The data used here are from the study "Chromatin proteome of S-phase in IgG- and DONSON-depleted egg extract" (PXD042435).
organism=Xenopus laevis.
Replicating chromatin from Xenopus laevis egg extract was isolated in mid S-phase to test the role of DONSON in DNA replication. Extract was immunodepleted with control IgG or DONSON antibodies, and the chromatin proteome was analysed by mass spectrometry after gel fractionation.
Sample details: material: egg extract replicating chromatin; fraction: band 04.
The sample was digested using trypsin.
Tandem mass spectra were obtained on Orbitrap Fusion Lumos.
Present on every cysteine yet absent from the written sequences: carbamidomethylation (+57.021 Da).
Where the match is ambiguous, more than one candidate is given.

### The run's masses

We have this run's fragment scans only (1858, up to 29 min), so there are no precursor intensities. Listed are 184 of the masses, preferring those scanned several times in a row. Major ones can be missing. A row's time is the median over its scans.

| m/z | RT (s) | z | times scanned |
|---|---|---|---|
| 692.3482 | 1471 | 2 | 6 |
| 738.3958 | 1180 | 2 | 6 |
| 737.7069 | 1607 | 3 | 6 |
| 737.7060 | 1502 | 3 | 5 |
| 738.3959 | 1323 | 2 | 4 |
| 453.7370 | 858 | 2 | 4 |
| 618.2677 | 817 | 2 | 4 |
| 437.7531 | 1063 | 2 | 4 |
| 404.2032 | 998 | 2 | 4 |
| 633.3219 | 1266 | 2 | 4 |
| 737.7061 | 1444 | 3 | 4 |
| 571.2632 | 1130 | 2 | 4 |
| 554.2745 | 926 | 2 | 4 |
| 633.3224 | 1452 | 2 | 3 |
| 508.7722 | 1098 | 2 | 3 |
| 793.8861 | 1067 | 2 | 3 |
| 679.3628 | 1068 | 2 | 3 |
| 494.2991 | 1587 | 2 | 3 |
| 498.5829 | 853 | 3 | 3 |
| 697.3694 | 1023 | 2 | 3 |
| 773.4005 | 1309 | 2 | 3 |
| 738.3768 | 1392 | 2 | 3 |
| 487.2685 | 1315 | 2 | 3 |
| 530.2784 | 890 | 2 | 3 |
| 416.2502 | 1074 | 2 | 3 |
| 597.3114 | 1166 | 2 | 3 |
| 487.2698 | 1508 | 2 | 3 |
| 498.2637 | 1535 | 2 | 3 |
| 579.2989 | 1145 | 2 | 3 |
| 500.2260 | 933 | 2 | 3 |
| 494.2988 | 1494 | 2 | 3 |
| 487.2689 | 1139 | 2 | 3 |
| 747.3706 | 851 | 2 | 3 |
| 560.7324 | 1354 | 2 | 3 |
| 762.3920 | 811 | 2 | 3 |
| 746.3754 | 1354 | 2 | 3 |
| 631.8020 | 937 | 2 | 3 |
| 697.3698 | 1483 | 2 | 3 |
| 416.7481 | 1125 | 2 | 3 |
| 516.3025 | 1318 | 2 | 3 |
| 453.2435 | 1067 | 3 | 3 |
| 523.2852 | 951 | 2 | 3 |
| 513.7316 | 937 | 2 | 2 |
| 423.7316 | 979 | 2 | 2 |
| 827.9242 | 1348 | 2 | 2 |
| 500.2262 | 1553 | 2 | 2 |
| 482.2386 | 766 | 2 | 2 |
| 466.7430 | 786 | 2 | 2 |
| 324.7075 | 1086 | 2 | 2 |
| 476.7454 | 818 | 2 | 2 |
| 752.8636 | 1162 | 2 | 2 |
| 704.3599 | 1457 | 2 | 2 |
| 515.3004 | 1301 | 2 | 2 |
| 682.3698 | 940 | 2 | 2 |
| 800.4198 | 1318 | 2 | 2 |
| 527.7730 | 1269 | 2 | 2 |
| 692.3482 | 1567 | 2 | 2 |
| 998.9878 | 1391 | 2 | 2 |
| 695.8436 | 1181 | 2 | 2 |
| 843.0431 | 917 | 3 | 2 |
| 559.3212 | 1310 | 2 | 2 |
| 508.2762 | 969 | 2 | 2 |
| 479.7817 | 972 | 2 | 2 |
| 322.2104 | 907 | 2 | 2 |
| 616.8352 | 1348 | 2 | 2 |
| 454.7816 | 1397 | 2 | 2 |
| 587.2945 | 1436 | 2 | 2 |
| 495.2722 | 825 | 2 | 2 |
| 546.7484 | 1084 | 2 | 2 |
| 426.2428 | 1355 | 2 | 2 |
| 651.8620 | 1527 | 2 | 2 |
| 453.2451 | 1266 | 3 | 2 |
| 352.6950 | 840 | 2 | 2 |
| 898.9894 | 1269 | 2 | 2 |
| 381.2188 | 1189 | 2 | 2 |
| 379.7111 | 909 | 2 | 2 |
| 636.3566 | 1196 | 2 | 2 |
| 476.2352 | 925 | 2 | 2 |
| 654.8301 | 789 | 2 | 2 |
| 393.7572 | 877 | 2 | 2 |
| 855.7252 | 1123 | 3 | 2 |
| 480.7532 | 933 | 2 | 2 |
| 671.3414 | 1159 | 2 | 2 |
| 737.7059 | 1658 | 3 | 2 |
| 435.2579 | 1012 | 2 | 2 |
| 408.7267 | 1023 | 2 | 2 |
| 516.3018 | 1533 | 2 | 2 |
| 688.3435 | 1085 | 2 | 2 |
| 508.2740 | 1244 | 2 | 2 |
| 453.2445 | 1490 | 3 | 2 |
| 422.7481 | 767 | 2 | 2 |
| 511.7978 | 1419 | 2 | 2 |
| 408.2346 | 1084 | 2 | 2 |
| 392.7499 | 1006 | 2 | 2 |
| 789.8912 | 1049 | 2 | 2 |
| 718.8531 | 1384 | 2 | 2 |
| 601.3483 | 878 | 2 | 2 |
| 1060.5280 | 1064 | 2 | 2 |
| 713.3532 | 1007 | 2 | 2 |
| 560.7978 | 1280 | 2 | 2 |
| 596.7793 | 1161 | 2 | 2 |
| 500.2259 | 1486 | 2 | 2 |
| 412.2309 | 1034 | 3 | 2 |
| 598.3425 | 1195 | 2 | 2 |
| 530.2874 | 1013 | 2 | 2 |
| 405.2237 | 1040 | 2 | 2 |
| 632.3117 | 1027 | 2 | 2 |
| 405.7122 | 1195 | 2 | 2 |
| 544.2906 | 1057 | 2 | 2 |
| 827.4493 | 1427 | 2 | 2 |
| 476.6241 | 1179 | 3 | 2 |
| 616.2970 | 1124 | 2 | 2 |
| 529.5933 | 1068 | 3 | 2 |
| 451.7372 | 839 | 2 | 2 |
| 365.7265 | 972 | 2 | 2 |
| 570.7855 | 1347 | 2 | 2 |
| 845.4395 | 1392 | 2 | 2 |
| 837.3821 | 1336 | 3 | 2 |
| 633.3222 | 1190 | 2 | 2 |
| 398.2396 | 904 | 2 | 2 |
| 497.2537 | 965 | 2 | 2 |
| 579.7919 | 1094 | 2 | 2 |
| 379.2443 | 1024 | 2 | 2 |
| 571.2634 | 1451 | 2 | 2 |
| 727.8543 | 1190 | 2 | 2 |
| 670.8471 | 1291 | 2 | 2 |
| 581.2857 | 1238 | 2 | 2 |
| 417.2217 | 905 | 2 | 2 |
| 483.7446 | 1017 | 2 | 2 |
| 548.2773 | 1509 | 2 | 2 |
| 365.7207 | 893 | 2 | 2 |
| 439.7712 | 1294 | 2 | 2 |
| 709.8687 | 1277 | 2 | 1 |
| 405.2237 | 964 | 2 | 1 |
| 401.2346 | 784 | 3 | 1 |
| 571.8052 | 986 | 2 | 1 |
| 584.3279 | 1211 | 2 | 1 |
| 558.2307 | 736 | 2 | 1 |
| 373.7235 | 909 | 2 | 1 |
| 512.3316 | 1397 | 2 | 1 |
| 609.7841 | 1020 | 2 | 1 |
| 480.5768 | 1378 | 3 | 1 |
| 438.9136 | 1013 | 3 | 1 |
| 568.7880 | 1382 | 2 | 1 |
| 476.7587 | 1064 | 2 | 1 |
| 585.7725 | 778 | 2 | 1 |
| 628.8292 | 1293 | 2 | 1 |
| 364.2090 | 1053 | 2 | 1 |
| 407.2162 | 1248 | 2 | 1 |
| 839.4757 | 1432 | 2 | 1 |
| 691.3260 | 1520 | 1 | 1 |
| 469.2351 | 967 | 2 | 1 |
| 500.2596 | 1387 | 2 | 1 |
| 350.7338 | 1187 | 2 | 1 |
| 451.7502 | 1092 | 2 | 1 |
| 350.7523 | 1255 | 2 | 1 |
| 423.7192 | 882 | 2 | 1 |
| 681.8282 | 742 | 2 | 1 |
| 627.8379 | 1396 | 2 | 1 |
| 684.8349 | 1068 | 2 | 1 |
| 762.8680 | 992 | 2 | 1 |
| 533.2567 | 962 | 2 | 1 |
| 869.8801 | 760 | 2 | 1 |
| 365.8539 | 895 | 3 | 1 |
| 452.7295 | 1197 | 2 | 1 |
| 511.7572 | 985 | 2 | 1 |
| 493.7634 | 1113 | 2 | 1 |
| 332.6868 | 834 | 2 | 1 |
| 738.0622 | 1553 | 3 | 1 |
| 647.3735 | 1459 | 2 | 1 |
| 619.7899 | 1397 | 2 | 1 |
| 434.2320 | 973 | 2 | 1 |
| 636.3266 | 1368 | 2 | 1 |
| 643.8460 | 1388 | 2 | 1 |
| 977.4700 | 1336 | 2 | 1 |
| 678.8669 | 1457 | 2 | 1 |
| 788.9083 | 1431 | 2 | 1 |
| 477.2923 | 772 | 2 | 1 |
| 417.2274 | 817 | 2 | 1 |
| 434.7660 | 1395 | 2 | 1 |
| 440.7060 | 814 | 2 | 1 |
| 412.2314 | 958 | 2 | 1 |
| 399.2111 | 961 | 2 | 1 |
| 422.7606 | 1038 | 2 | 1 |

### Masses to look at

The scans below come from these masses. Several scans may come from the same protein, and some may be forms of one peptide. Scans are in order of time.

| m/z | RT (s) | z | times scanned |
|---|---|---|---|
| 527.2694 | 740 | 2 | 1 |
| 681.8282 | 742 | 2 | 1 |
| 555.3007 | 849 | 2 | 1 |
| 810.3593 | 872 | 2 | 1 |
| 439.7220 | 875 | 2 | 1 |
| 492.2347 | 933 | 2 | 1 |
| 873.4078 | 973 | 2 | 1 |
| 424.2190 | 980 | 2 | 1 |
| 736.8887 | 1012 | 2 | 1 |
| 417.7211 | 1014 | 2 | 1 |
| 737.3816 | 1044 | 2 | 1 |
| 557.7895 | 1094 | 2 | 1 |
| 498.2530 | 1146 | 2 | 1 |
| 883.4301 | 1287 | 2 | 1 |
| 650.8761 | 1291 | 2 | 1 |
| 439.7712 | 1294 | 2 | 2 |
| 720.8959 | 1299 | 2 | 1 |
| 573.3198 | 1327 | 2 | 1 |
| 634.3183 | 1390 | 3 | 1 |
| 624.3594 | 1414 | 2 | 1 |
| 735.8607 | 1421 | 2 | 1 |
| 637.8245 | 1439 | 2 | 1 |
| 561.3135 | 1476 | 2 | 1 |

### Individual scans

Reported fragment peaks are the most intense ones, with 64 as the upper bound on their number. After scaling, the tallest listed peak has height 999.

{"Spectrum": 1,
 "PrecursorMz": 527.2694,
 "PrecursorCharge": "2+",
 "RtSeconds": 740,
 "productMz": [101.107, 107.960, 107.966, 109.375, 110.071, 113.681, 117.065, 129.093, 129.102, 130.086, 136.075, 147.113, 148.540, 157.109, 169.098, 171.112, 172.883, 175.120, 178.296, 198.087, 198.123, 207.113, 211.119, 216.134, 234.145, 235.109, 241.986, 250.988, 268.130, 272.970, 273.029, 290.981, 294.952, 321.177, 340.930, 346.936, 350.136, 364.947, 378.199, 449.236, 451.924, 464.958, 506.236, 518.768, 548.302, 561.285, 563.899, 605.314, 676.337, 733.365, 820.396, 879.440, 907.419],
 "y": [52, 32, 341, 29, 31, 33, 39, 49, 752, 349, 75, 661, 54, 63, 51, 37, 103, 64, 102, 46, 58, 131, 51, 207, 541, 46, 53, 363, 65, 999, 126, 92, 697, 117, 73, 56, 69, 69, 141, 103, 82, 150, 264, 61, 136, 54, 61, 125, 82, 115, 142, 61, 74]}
Fragment matches: Imm-K (101.11); y1-H2O+ (129.10); y1-NH3+ (130.09); Imm-Y (136.08); y1+ (147.11); b2-NH3+ (211.12); y2-H2O+ (216.13); y2+ (234.15); y3+ (321.18); int(AYD) (350.14); y4+ (378.20); y5+ (449.24); b4+ (506.24); y6+ (548.30); b6+ (676.34); b7+ (733.37); b8+ (820.40); b9+ (907.42)
Candidates, best first:
- RAYDVAGSSK (confidence 99%)
From: DNA topoisomerase 2 (top2a.L, Q6INT0)

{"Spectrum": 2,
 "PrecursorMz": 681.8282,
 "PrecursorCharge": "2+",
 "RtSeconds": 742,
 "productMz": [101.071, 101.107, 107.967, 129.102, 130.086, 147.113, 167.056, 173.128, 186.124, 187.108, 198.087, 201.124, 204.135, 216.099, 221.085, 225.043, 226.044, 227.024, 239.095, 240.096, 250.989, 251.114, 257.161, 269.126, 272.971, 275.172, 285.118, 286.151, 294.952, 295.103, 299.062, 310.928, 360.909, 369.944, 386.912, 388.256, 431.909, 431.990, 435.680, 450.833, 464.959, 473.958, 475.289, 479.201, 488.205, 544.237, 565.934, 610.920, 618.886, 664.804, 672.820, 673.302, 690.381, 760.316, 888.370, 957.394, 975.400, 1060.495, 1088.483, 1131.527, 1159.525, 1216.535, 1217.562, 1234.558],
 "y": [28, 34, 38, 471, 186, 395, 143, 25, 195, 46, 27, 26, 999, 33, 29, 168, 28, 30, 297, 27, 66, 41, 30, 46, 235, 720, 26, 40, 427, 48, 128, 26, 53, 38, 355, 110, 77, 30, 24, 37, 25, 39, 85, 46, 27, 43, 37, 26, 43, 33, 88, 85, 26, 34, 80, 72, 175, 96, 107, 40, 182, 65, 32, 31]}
Fragment matches: Imm-Q (101.07); Imm-K (101.11); y1-H2O+ (129.10); y1-NH3+ (130.09); y1+ (147.11); int(SL-CO) (173.13); y2-H2O+ (186.12); y2-NH3+ (187.11); int(SQ-H2O) (198.09); int(SL) (201.12); y2+ (204.14); int(SQ) (216.10); y3-H2O+ (257.16); b2-NH3+ (269.13); y3+ (275.17); b2+ (286.15); y4+ (388.26); b7-H2O++ (435.68); y5+ (475.29); b8-H2O++ (479.20); b8++ (488.21); b4+ (544.24); precursor-H2O++ (672.82); y7+ (690.38); b6+ (760.32); b7+ (888.37); b8-H2O+ (957.39); b8+ (975.40); a9+ (1060.50); b9+ (1088.48); a10+ (1131.53); b10+ (1159.53); b11+ (1216.54)
Candidates, best first:
- EREEESQSLAGK (confidence 99%)
From: DNA topoisomerase 2 (top2a.L, Q6INT0)

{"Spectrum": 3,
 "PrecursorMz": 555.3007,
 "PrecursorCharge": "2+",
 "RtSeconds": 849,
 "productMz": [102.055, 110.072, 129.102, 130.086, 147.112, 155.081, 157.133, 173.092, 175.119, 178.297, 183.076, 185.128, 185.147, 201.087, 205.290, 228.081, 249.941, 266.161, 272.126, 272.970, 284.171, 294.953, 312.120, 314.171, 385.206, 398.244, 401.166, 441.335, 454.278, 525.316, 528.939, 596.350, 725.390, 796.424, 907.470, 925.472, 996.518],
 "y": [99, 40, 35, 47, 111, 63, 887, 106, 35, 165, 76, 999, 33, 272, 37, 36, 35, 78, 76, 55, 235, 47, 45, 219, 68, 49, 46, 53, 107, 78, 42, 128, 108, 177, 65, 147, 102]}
Fragment matches: Imm-E (102.06); Imm-H (110.07); y1-H2O+ (129.10); y1-NH3+ (130.09); y1+ (147.11); a2+ (157.13); int(AE-CO) (173.09); int(AE-H2O) (183.08); b2+ (185.13); int(AE) (201.09); y2-H2O+ (266.16); int(AEA) (272.13); y2+ (284.17); b3+ (314.17); b4+ (385.21); int(AEAE) (401.17); y4+ (454.28); y5+ (525.32); y6+ (596.35); y7+ (725.39); y8+ (796.42); y9-H2O+ (907.47); y9+ (925.47); y10+ (996.52)
Candidates, best first:
- LAEAEAAGLHK (confidence 99%)
From: DNA topoisomerase 2 (top2a.L, Q6INT0)

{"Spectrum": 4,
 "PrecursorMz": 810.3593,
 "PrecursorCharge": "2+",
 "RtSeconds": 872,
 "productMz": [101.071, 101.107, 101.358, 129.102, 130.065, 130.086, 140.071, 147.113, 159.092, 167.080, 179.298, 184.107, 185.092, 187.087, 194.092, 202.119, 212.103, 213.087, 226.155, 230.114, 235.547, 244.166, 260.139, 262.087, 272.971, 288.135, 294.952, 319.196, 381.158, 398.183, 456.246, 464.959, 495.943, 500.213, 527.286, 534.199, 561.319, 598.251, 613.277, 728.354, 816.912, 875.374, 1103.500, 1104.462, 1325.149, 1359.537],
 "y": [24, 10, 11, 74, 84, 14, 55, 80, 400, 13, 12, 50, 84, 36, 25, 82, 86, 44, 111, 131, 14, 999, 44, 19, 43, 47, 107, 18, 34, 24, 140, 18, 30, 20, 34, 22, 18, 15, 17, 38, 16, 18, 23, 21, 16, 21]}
Fragment matches: a1+ (101.07); Imm-K (101.11); y1-H2O+ (129.10); y1-NH3+ (130.09); y1+ (147.11); Imm-W (159.09); a2+ (202.12); b2-H2O+ (212.10); b2-NH3+ (213.09); y2-H2O+ (226.16); b2+ (230.11); y2+ (244.17); int(TW-CO) (260.14); int(NM[Oxidation]) (262.09); int(TW) (288.14); b3-H2O+ (398.18); y4+ (456.25); b4-NH3+ (500.21); y5+ (527.29); b5-H2O+ (613.28); y7+ (728.35); y10+ (1103.50); b12-NH3+ (1359.54)
Candidates, best first:
- QTWTNNM[Oxidation]SNAPDPK (confidence 99%)
From: DNA topoisomerase 2 (top2a.L, Q6INT0)

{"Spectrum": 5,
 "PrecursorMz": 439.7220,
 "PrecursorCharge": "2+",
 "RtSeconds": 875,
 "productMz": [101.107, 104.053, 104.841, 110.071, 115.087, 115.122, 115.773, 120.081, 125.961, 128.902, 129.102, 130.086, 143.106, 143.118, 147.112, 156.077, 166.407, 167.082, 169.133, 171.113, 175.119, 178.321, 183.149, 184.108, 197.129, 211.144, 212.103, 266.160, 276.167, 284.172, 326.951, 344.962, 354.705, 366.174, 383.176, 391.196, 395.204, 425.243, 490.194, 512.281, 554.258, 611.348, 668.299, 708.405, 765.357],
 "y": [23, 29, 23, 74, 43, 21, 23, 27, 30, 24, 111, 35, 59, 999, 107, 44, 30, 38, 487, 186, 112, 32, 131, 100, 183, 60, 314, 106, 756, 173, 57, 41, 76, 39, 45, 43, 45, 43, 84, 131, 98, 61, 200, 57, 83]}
Fragment matches: y1+ (175.12); a2+ (183.15); b2+ (211.14); y2+ (276.17); y6++ (383.18); y3+ (391.20); int(PNYD) (490.19); y4+ (554.26); y5+ (668.30); y6+ (765.36)
Candidates, best first:
- LPNYDTR (confidence 99%)
From: DNA topoisomerase 2 (top2a.L, Q6INT0)

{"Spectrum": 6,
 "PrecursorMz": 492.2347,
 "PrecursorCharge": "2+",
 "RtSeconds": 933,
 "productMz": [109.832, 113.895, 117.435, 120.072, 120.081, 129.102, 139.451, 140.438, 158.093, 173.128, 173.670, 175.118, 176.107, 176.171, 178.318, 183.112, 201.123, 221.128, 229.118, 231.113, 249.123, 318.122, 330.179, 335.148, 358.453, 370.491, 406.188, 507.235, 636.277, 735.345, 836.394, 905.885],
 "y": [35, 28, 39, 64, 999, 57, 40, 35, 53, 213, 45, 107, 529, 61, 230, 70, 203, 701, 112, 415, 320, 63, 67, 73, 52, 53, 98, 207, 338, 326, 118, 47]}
Fragment matches: Imm-F (120.08); y1-NH3+ (158.09); int(TV-CO) (173.13); y1+ (175.12); int(TV-H2O) (183.11); int(TV) (201.12); a2+ (221.13); int(VE) (229.12); b2-H2O+ (231.11); b2+ (249.12); y2-NH3+ (318.12); b3-H2O+ (330.18); y2+ (335.15); y3+ (406.19); y4+ (507.24); y5+ (636.28); y6+ (735.35); y7+ (836.39)
Candidates, best first:
- FTVETACR (confidence 99%)
From: DNA topoisomerase 2 (top2a.L, Q6INT0)

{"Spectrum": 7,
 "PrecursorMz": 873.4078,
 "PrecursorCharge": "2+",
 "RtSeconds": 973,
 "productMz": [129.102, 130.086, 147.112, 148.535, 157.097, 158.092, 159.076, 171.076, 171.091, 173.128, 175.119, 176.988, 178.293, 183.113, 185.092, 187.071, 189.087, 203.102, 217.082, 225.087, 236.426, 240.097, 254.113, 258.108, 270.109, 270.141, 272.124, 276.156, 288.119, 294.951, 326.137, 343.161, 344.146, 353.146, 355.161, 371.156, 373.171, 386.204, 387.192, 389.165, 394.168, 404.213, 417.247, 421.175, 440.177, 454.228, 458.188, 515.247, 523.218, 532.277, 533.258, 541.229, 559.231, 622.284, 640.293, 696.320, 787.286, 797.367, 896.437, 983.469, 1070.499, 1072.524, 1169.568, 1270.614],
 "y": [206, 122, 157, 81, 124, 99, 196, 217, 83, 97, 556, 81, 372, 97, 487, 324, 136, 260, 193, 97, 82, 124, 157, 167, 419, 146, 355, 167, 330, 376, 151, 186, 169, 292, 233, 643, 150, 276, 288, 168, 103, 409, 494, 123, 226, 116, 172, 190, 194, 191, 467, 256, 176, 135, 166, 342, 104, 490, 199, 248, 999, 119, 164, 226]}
Fragment matches: y1-H2O+ (129.10); y1-NH3+ (130.09); y1+ (147.11); a2+ (159.08); int(TS-H2O) (171.08); int(TT-H2O) (185.09); b2+ (187.07); int(TS) (189.09); int(TT) (203.10); int(DT) (217.08); int(EQ-H2O) (240.10); int(EQ) (258.11); b3-H2O+ (270.11); y2+ (276.16); b3+ (288.12); b4-H2O+ (371.16); y3-H2O+ (386.20); y3-NH3+ (387.19); b4+ (389.17); y3+ (404.21); int(YEQ) (421.18); b5-H2O+ (458.19); y4-H2O+ (515.25); y4+ (533.26); b6-H2O+ (559.23); y5+ (696.32); y6+ (797.37); y7+ (896.44); y8+ (983.47); y9+ (1070.50); y10+ (1169.57); y11+ (1270.61)
Candidates, best first:
- ADTTSTVSSVTYEQEK (confidence 99%)
From: Histone-lysine N-methyltransferase EHMT1 isoform X1 (ehmt1.L, A0A8J0TFV3)

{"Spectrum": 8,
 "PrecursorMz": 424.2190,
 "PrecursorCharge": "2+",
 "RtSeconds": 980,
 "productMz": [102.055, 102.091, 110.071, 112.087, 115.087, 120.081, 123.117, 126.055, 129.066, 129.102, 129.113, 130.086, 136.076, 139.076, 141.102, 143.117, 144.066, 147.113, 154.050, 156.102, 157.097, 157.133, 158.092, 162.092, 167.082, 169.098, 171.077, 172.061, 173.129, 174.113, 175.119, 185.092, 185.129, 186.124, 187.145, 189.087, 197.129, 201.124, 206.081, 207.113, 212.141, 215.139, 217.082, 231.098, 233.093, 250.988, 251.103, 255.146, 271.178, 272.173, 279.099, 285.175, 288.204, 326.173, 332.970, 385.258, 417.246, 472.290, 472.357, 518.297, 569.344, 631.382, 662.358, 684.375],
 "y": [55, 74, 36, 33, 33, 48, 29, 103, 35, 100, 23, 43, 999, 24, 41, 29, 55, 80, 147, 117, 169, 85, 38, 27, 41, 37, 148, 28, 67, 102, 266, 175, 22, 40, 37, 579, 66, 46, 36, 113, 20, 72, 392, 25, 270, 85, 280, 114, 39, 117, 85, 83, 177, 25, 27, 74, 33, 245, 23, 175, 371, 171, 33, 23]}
Fragment matches: Imm-R-NH3 (112.09); Imm-R (129.11); Imm-Y (136.08); y1-NH3+ (158.09); y1+ (175.12); a2+ (251.10); y2-NH3+ (255.15); y2+ (272.17); b2+ (279.10); y5++ (285.18); y3+ (385.26); y4+ (472.29); y5+ (569.34); y6+ (684.38)
Candidates, best first:
- YDPSLPR (confidence 99%)
From: Nucleoporin NUP188 (nup188.S, A0A1L8F1N1)

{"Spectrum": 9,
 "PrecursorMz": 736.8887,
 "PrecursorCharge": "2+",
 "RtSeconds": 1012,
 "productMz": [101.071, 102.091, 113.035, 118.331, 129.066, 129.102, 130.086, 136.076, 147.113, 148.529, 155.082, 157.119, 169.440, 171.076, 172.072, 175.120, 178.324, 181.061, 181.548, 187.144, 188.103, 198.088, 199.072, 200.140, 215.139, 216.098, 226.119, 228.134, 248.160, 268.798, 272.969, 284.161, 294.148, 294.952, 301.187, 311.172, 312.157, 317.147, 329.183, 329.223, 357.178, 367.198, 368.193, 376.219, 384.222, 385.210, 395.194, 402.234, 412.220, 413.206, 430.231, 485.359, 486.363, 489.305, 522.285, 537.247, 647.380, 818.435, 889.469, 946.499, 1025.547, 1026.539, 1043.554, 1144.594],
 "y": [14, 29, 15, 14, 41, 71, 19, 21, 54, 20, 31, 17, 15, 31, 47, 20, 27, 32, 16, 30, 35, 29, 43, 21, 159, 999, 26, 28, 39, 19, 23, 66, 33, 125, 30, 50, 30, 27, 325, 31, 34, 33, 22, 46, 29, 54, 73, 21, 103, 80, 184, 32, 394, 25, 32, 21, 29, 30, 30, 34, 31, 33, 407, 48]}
Fragment matches: int(GA-CO) (101.07); int(GA) (129.07); y1-H2O+ (129.10); y1-NH3+ (130.09); y1+ (147.11); int(PG) (155.08); int(GN) (172.07); int(LT-CO) (187.14); a2+ (188.10); b2-H2O+ (198.09); b2-NH3+ (199.07); int(NL-CO) (200.14); int(LT) (215.14); b2+ (216.10); int(PGA) (226.12); int(NL) (228.13); y2+ (248.16); a3+ (301.19); b3-H2O+ (311.17); b3-NH3+ (312.16); b3+ (329.18); y4+ (376.22); a4+ (402.23); b4-H2O+ (412.22); b4-NH3+ (413.21); b4+ (430.23); y5+ (489.31); y12++ (522.29); y7+ (647.38); y9+ (818.44); y10+ (889.47); y11+ (946.50); y12-H2O+ (1025.55); y12-NH3+ (1026.54); y12+ (1043.55); y13+ (1144.59)
Candidates, best first:
- TNLTPGAGNGTLGATK (confidence 99%)
From: Ubinuclein-2 (ubn2.L, A0A974D4G4)

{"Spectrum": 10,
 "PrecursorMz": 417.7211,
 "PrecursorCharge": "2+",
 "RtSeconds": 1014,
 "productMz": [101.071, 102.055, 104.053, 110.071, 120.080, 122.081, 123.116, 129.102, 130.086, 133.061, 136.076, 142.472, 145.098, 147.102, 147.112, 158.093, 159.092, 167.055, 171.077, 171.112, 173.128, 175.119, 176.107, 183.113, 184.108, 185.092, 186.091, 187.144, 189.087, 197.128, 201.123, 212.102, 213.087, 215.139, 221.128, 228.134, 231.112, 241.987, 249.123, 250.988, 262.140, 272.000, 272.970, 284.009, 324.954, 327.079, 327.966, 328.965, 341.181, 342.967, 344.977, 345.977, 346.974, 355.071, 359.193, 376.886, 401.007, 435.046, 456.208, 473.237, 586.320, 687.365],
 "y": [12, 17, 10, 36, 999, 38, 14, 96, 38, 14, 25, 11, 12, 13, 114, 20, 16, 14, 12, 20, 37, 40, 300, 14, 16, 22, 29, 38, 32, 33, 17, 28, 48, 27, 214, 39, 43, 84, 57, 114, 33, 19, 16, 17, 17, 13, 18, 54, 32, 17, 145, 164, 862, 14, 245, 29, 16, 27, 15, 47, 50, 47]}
Fragment matches: Imm-F (120.08); y1-H2O+ (129.10); y1-NH3+ (130.09); y1+ (147.11); int(NP-CO) (184.11); int(PD-CO) (185.09); int(TL-CO) (187.14); int(TL-H2O) (197.13); int(NP) (212.10); int(PD) (213.09); int(TL) (215.14); a2+ (221.13); int(LN) (228.13); b2-H2O+ (231.11); b2+ (249.12); y2+ (262.14); y3-H2O+ (341.18); y3+ (359.19); y4-NH3+ (456.21); y4+ (473.24); y5+ (586.32); y6+ (687.37)
Candidates, best first:
- FTLNPDK (confidence 99%)
From: Nucleoporin NUP188 (nup188.S, A0A1L8F1N1)

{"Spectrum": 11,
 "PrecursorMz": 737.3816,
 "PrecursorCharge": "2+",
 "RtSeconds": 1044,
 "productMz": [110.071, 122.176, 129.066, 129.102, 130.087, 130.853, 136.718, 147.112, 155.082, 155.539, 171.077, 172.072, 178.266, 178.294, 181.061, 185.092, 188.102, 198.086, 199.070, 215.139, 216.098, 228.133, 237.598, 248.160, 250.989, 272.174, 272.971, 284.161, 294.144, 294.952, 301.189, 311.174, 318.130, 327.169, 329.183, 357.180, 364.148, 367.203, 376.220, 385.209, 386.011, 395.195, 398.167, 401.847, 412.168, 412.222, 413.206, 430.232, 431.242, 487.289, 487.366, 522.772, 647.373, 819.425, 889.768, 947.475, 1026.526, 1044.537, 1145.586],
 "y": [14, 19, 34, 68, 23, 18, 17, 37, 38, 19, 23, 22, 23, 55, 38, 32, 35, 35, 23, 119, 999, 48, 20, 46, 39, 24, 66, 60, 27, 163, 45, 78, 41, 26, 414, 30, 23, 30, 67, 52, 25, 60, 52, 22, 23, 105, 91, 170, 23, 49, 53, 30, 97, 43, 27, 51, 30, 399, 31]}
Against scan 9, this peptide measures about 0.99 Da heavier. The peaks in common include scan 9's b2+, b3+, b4+, y1+, y2+, y4+ and y7+. Moved by the same mass, divided by the ion's charge: scan 9's y9+ to 819.43, y11+ to 947.48, y12+ to 1044.54, y12++ to 522.77, y13+ to 1145.59.
Fragment matches: int(GA) (129.07); y1-H2O+ (129.10); y1-NH3+ (130.09); y1+ (147.11); int(PG) (155.08); a2+ (188.10); b2-H2O+ (198.09); b2-NH3+ (199.07); int(LT) (215.14); b2+ (216.10); int(NL) (228.13); y2+ (248.16); a3+ (301.19); b3-H2O+ (311.17); int(TPGA) (327.17); b3+ (329.18); y4+ (376.22); int(PGAGN[Deamidated]) (398.17); b4-H2O+ (412.22); b4-NH3+ (413.21); b4+ (430.23); y12++ (522.77); y7+ (647.37); y9+ (819.43); y11+ (947.48); y12-H2O+ (1026.53); y12+ (1044.54); y13+ (1145.59)
Candidates, best first:
- TNLTPGAGN[Deamidated]GTLGATK (confidence 95%)
From: Ubinuclein-2 (ubn2.L, A0A974D4G4)

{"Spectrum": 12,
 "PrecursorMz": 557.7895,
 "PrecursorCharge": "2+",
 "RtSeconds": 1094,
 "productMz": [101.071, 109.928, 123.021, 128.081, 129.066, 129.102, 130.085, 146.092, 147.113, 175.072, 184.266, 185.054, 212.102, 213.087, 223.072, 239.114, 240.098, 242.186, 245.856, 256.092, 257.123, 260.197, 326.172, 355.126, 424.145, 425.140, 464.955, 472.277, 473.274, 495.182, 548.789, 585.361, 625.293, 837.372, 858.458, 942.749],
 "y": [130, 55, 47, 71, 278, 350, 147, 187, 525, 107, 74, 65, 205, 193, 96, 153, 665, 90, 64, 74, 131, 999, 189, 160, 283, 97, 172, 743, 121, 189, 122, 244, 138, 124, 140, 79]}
Fragment matches: a1+ (101.07); y1-H2O+ (129.10); y1-NH3+ (130.09); y1+ (147.11); int(PD) (213.09); b2-H2O+ (239.11); b2-NH3+ (240.10); y2-H2O+ (242.19); b2+ (257.12); y2+ (260.20); int(LPD) (326.17); b3-NH3+ (355.13); y4+ (472.28); precursor-H2O++ (548.79); y5+ (585.36); b6-H2O+ (625.29); b8-H2O+ (837.37); y8+ (858.46)
Candidates, best first:
- QQDSALPDLK (confidence 99%)
From: Histone-lysine N-methyltransferase EHMT1 isoform X1 (ehmt1.L, A0A8J0TFV3)

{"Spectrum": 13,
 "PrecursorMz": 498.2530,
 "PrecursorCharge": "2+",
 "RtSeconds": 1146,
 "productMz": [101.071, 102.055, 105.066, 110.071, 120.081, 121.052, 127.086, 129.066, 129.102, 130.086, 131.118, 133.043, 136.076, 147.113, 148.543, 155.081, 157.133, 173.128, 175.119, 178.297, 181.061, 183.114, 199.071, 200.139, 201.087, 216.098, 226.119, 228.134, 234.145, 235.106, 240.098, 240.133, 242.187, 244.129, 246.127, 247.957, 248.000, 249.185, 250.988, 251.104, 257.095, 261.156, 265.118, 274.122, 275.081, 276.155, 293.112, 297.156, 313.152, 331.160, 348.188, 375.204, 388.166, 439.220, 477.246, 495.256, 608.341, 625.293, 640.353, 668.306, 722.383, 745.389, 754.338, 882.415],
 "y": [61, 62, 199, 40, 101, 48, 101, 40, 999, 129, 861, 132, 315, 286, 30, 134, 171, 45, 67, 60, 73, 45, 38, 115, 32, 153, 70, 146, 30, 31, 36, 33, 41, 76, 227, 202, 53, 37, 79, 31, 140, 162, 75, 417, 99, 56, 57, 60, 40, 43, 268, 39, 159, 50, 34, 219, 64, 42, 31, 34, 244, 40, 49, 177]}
Fragment matches: Imm-F (120.08); y1-H2O+ (129.10); y1-NH3+ (130.09); Imm-C(cam) (133.04); y1+ (147.11); y2-NH3+ (244.13); a2+ (246.13); y2+ (261.16); b2+ (274.12); y3-NH3+ (331.16); y3+ (348.19); int(NIF) (375.20); b3+ (388.17); y4-H2O+ (477.25); y4+ (495.26); y5+ (608.34); y6+ (722.38); y7+ (882.42)
Candidates, best first:
- LCNIFSNK (confidence 99%)
From: DNA topoisomerase 2 (top2a.L, Q6INT0)

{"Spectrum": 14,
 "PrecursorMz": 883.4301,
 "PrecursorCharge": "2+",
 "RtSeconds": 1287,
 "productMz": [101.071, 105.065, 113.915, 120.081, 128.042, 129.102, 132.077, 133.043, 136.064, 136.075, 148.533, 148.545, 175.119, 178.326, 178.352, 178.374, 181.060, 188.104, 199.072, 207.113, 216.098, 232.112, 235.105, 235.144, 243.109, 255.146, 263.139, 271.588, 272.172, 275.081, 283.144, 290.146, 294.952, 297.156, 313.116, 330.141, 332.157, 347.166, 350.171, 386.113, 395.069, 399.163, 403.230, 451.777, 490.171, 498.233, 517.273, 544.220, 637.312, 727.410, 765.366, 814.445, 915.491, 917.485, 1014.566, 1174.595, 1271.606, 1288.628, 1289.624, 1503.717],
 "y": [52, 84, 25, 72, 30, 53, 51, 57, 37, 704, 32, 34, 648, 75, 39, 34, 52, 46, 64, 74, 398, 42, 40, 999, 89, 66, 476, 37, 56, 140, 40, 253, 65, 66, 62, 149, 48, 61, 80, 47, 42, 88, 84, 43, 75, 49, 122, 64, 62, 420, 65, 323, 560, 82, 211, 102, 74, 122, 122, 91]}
Fragment matches: Imm-Q (101.07); Imm-C(cam) (133.04); Imm-Y (136.08); y1+ (175.12); int(SQ-CO) (188.10); int(SQ) (216.10); a2+ (235.14); int(QN) (243.11); b2+ (263.14); int(NC) (275.08); y2+ (290.15); int(SQN) (330.14); b3-H2O+ (332.16); b3+ (350.17); y3+ (403.23); int(SQNC) (490.17); y4+ (517.27); y6+ (727.41); y7+ (814.45); y8+ (915.49); y9+ (1014.57); y10+ (1174.60); y11-NH3+ (1271.61); y11+ (1288.63); y11+ isotope (1289.62); y13+ (1503.72)
Candidates, best first:
- YVSQNCVTSPLNIDR (confidence 99%)
From: Histone-lysine N-methyltransferase EHMT1 isoform X1 (ehmt1.L, A0A8J0TFV3)

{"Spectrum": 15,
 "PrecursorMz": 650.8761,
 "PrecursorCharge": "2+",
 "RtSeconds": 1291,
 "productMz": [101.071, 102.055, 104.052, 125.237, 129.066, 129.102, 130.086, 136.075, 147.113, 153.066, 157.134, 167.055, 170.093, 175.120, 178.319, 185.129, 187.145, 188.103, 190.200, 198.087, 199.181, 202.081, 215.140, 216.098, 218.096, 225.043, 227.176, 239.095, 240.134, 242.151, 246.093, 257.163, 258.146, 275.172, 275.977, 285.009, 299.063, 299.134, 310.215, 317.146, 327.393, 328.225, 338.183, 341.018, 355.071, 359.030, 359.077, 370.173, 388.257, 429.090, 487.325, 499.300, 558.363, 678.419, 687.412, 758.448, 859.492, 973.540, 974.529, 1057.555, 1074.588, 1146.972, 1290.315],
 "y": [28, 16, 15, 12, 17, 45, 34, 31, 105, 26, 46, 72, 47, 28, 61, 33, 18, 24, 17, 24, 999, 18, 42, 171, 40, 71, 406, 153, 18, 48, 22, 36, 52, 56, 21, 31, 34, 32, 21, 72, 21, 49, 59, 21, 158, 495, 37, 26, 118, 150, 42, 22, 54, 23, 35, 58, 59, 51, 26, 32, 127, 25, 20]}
Fragment matches: Imm-Q (101.07); Imm-E (102.06); y1-H2O+ (129.10); y1-NH3+ (130.09); y1+ (147.11); int(IT-CO) (187.15); int(TN-CO) (188.10); int(TN-H2O) (198.09); a2+ (199.18); int(IT) (215.14); int(TN) (216.10); b2+ (227.18); int(LQ) (242.15); y2-H2O+ (257.16); y2-NH3+ (258.15); y2+ (275.17); int(TNT-H2O) (299.13); b3-H2O+ (310.22); int(TNT) (317.15); b3+ (328.23); y3+ (388.26); y4+ (487.33); y5+ (558.36); y6+ (687.41); y7+ (758.45); y8+ (859.49); y9+ (973.54); y10-NH3+ (1057.56); y10+ (1074.59)
Candidates, best first:
- LITNTAEAVLQK (confidence 99%)
From: ATPase family AAA domain-containing protein 2 (atad2.S, A0A8J1L5R7)

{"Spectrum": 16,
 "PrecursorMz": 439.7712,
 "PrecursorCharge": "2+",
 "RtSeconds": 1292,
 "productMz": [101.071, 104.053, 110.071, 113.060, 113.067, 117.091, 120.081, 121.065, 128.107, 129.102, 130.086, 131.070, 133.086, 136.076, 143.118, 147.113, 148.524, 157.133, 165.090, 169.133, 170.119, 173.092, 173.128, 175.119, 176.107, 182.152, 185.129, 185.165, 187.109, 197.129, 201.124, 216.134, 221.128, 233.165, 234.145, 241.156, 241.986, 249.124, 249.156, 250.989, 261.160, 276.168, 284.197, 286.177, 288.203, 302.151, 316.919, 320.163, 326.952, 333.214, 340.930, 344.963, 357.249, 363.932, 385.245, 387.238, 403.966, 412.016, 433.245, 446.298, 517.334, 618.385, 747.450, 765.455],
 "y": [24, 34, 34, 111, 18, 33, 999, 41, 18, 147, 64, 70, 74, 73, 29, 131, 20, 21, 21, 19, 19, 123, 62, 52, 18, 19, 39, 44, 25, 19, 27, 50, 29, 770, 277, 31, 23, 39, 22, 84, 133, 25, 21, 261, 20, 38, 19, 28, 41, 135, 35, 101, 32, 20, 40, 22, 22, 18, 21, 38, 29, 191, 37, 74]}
Fragment matches: Imm-F (120.08); y1-H2O+ (129.10); y1-NH3+ (130.09); y1+ (147.11); int(AL-CO) (157.13); int(TA) (173.09); int(AL) (185.13); int(VS) (187.11); y2-H2O+ (216.13); int(FT-CO) (221.13); a2+ (233.17); y2+ (234.15); int(FT) (249.12); b2+ (261.16); int(ALV) (284.20); int(TAL) (286.18); int(FTA-H2O) (302.15); int(FTA) (320.16); y3+ (333.21); int(TALV) (385.25); b4+ (433.25); y4+ (446.30); y5+ (517.33); y6+ (618.39); y7+ (765.46)
Candidates, best first:
- LFTALVSK (confidence 99%)
From: Nucleoporin NUP188 (nup188.S, A0A1L8F1N1)

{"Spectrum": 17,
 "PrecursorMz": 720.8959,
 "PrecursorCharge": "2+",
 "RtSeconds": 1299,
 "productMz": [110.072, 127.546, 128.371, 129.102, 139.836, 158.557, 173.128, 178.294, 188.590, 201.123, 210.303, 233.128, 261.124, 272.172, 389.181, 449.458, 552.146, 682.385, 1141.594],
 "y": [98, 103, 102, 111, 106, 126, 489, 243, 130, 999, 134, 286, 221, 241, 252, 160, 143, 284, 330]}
Fragment matches: a2+ (173.13); b2+ (201.12); int(PY-CO) (233.13); int(PY) (261.12); y2+ (272.17); int(PYQ) (389.18); y6+ (682.39); y10+ (1141.59)
Candidates, best first:
- TVVPYQAPLAEPR (confidence 90%)
From: ATPase family AAA domain-containing protein 2 (atad2.S, A0A8J1L5R7)

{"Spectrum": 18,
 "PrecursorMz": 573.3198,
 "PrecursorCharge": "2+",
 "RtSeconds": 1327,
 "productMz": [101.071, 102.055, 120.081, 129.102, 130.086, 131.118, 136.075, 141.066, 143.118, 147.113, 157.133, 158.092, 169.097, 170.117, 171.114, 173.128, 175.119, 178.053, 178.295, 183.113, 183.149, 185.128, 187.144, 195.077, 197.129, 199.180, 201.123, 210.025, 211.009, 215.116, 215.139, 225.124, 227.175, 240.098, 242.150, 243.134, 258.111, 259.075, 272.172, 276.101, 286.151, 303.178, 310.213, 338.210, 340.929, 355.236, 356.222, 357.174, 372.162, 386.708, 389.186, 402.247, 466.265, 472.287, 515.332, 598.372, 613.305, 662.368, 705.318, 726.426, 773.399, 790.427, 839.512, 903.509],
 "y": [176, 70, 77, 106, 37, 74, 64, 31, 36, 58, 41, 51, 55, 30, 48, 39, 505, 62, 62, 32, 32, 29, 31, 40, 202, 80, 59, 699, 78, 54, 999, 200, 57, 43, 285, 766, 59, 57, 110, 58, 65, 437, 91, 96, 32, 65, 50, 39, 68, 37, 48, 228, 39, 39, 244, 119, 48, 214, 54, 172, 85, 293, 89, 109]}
Fragment matches: Imm-Q (101.07); a1+ (102.06); y1-NH3+ (158.09); y1+ (175.12); int(LI-CO) (199.18); a2+ (215.14); b2-H2O+ (225.12); int(LI) (227.18); int(IQ) (242.15); b2+ (243.13); int(QM[Oxidation]) (276.10); y2-NH3+ (286.15); y2+ (303.18); b3-H2O+ (338.21); int(LIQ) (355.24); b3+ (356.22); int(IQM[Oxidation]) (389.19); y3+ (402.25); b4-H2O+ (466.27); y4+ (515.33); y5-CH4SO+ (598.37); b5-H2O+ (613.31); y5+ (662.37); y6-CH4SO+ (726.43); y6-NH3+ (773.40); y6+ (790.43); y7-CH4SO+ (839.51); y7+ (903.51)
Candidates, best first:
- ELIQM[Oxidation]LVQR (confidence 99%)
From: DNA topoisomerase 2 (top2a.L, Q6INT0)

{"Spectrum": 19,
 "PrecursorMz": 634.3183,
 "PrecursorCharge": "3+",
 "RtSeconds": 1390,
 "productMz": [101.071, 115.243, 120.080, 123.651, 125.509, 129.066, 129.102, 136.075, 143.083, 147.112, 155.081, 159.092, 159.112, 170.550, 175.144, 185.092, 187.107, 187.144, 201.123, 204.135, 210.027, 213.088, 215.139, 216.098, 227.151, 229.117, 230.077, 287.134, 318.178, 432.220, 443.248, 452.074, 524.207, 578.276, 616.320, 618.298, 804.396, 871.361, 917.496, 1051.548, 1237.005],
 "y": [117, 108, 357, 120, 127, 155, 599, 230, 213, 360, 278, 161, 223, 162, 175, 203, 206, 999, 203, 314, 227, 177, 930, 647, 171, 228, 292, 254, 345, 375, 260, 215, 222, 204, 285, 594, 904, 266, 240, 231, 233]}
Fragment matches: y1-H2O+ (129.10); y1+ (147.11); Imm-W (159.09); int(DP-CO) (185.09); y2-NH3+ (187.11); a2+ (187.14); int(IS) (201.12); y2+ (204.14); int(DP) (213.09); b2+ (215.14); int(NT) (216.10); int(ID) (229.12); int(DN) (230.08); y3+ (318.18); y4+ (432.22); b4+ (443.25); y5+ (618.30); y7+ (804.40); y8+ (917.50)
Candidates, best first:
- ITIDPDNNTISVWNNGK (confidence 99%)
From: DNA topoisomerase 2 (top2a.L, Q6INT0)

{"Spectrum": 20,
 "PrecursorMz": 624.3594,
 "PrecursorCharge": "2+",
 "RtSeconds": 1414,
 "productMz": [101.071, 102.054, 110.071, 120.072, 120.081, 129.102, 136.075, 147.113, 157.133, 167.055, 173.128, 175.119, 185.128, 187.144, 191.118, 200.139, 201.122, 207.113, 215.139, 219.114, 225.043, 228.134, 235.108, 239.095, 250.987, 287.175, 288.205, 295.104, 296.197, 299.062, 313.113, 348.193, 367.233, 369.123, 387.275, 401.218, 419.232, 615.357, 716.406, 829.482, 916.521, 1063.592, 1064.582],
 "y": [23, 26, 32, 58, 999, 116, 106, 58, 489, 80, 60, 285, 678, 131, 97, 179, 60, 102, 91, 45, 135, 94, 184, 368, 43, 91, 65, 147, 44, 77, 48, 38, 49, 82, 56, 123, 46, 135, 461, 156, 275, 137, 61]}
Fragment matches: Imm-F (120.08); a2+ (157.13); int(SI-CO) (173.13); y1+ (175.12); b2+ (185.13); int(IT-CO) (187.14); int(AF-CO) (191.12); int(SI) (201.12); int(FS-CO) (207.11); int(IT) (215.14); int(AF) (219.11); int(FS) (235.11); y2+ (288.21); int(FSI) (348.19); y3+ (387.28); b4-H2O+ (401.22); b4+ (419.23); y5+ (615.36); y6+ (716.41); y7+ (829.48); y8+ (916.52); y9+ (1063.59)
Candidates, best first:
- LAFSITNNVIR (confidence 99%)
From: Nucleoporin NUP188 (nup188.S, A0A1L8F1N1)

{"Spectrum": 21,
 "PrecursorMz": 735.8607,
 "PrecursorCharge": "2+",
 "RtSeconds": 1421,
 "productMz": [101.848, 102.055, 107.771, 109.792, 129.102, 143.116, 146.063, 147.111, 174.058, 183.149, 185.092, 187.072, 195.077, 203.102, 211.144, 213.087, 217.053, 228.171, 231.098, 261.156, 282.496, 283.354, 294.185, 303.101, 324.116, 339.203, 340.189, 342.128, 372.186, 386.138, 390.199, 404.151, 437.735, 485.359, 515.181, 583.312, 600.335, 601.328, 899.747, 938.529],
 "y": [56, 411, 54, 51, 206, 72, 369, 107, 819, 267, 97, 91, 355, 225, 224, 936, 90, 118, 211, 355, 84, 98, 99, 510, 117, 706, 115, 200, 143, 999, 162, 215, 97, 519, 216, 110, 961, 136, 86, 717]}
Fragment matches: Imm-E (102.06); y1-H2O+ (129.10); a1+ (146.06); y1+ (147.11); b1+ (174.06); int(PL-CO) (183.15); int(ET-CO) (203.10); int(PL) (211.14); int(ET-H2O) (213.09); int(ET) (231.10); y2+ (261.16); b2+ (303.10); int(PLQ) (339.20); int(EPL) (340.19); y3-H2O+ (372.19); b3-H2O+ (386.14); y3+ (390.20); b3+ (404.15); b4-H2O+ (515.18); y5-NH3+ (583.31); y5+ (600.34); y8+ (938.53)
Candidates, best first:
- [Acetyl]-METEPLQPLENK (confidence 99%)
From: DNA topoisomerase 2 (top2a.L, Q6INT0)

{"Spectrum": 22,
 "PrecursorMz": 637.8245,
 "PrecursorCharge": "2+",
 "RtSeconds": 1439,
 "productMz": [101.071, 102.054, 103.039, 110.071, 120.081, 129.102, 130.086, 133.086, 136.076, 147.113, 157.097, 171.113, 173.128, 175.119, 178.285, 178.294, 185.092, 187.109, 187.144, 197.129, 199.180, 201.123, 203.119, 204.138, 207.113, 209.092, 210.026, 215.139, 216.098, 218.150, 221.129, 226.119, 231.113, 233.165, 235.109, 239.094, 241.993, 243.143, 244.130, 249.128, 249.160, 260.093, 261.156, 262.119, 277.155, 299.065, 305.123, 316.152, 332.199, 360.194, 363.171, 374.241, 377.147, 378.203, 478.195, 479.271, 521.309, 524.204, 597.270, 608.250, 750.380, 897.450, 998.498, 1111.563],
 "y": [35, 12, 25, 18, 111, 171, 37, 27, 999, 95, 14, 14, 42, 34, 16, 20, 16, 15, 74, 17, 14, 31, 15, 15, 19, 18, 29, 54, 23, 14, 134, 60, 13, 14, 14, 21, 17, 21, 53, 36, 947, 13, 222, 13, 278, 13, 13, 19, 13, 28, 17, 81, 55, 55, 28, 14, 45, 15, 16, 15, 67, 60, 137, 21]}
Fragment matches: Imm-F (120.08); y1-H2O+ (129.10); y1-NH3+ (130.09); Imm-Y (136.08); y1+ (147.11); int(LT-CO) (187.14); int(LT-H2O) (197.13); int(LT) (215.14); y2-NH3+ (244.13); a2+ (249.16); y2+ (261.16); int(FN) (262.12); b2+ (277.16); b3-H2O+ (360.19); y3+ (374.24); int(FND) (377.15); b3+ (378.20); int(TFND) (478.20); y4+ (521.31); y6+ (750.38); y7+ (897.45); y8+ (998.50)
Candidates, best first:
- YLTFNDFINK (confidence 99%)
From: DNA topoisomerase 2 (top2a.L, Q6INT0)

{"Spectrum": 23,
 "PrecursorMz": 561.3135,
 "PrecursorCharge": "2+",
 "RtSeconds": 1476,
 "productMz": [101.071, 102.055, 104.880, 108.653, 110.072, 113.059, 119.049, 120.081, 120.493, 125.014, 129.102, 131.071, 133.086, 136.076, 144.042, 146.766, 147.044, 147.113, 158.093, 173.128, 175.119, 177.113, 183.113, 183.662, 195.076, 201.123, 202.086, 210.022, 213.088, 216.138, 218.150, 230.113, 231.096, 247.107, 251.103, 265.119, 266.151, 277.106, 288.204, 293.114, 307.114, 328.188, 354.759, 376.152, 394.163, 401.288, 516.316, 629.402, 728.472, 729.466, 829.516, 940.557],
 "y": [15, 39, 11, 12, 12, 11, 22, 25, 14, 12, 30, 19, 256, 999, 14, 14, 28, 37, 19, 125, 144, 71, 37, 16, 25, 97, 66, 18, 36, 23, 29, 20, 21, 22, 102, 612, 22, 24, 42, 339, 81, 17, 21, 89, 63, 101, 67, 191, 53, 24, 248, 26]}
Fragment matches: Imm-E (102.06); Imm-Y (136.08); y1-NH3+ (158.09); int(TV-CO) (173.13); y1+ (175.12); int(TV-H2O) (183.11); int(TV) (201.12); int(ET-H2O) (213.09); int(ET) (231.10); a2+ (265.12); y2+ (288.20); b2+ (293.11); int(VLD) (328.19); b3-H2O+ (376.15); b3+ (394.16); y3+ (401.29); y4+ (516.32); y5+ (629.40); y6+ (728.47); y7+ (829.52); y8-H2O+ (940.56)
Candidates, best first:
- YETVLDILR (confidence 99%)
From: DNA topoisomerase 2 (top2a.L, Q6INT0)

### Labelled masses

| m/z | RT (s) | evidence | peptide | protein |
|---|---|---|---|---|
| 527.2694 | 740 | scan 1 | RAYDVAGSSK | top2a.L |
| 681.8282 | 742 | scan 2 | EREEESQSLAGK | top2a.L |
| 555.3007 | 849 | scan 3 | LAEAEAAGLHK | top2a.L |
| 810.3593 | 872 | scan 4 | QTWTNNM[Oxidation]SNAPDPK | top2a.L |
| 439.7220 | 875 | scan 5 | LPNYDTR | top2a.L |
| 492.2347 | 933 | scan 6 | FTVETACR | top2a.L |
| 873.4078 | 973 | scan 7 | ADTTSTVSSVTYEQEK | ehmt1.L |
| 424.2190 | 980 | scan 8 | YDPSLPR | nup188.S |
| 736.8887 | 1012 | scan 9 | TNLTPGAGNGTLGATK | ubn2.L |
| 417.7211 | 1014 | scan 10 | FTLNPDK | nup188.S |
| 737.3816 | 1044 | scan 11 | TNLTPGAGN[Deamidated]GTLGATK | ubn2.L |
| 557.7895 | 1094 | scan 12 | QQDSALPDLK | ehmt1.L |
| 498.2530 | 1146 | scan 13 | LCNIFSNK | top2a.L |
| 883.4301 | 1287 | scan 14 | YVSQNCVTSPLNIDR | ehmt1.L |
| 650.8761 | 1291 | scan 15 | LITNTAEAVLQK | atad2.S |
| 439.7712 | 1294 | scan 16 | LFTALVSK | nup188.S |
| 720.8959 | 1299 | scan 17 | TVVPYQAPLAEPR | atad2.S |
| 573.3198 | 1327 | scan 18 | ELIQM[Oxidation]LVQR | top2a.L |
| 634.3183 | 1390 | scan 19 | ITIDPDNNTISVWNNGK | top2a.L |
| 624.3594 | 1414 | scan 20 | LAFSITNNVIR | nup188.S |
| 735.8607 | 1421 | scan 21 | [Acetyl]-METEPLQPLENK | top2a.L |
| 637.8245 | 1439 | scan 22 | YLTFNDFINK | top2a.L |
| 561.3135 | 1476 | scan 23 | YETVLDILR | top2a.L |

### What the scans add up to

- Scans 1, 2, 3, 4, 5, 6, 13, 18, 19, 21, 22 and 23: 12 peptides of DNA topoisomerase 2 (top2a.L, Q6INT0). These scans cover residues 1-12, 105-121, 167-182, 190-203, 240-249, 690-699, 862-868, 975-985, 1010-1018, 1070-1078 and 1175-1186 of its 1579 residues.
- Scans 7, 12 and 14: 3 peptides of Histone-lysine N-methyltransferase EHMT1 isoform X1 (ehmt1.L, A0A8J0TFV3). These scans cover residues 245-254, 681-696 and 1073-1087 of its 1332 residues.
- Scans 8, 10, 16 and 20: 4 peptides of Nucleoporin NUP188 (nup188.S, A0A1L8F1N1). These scans cover residues 331-337, 450-457, 810-820 and 857-863 of its 1739 residues.
- Scans 15 and 17: 2 peptides of ATPase family AAA domain-containing protein 2 (atad2.S, A0A8J1L5R7). These scans cover residues 184-195 and 289-301 of its 1349 residues.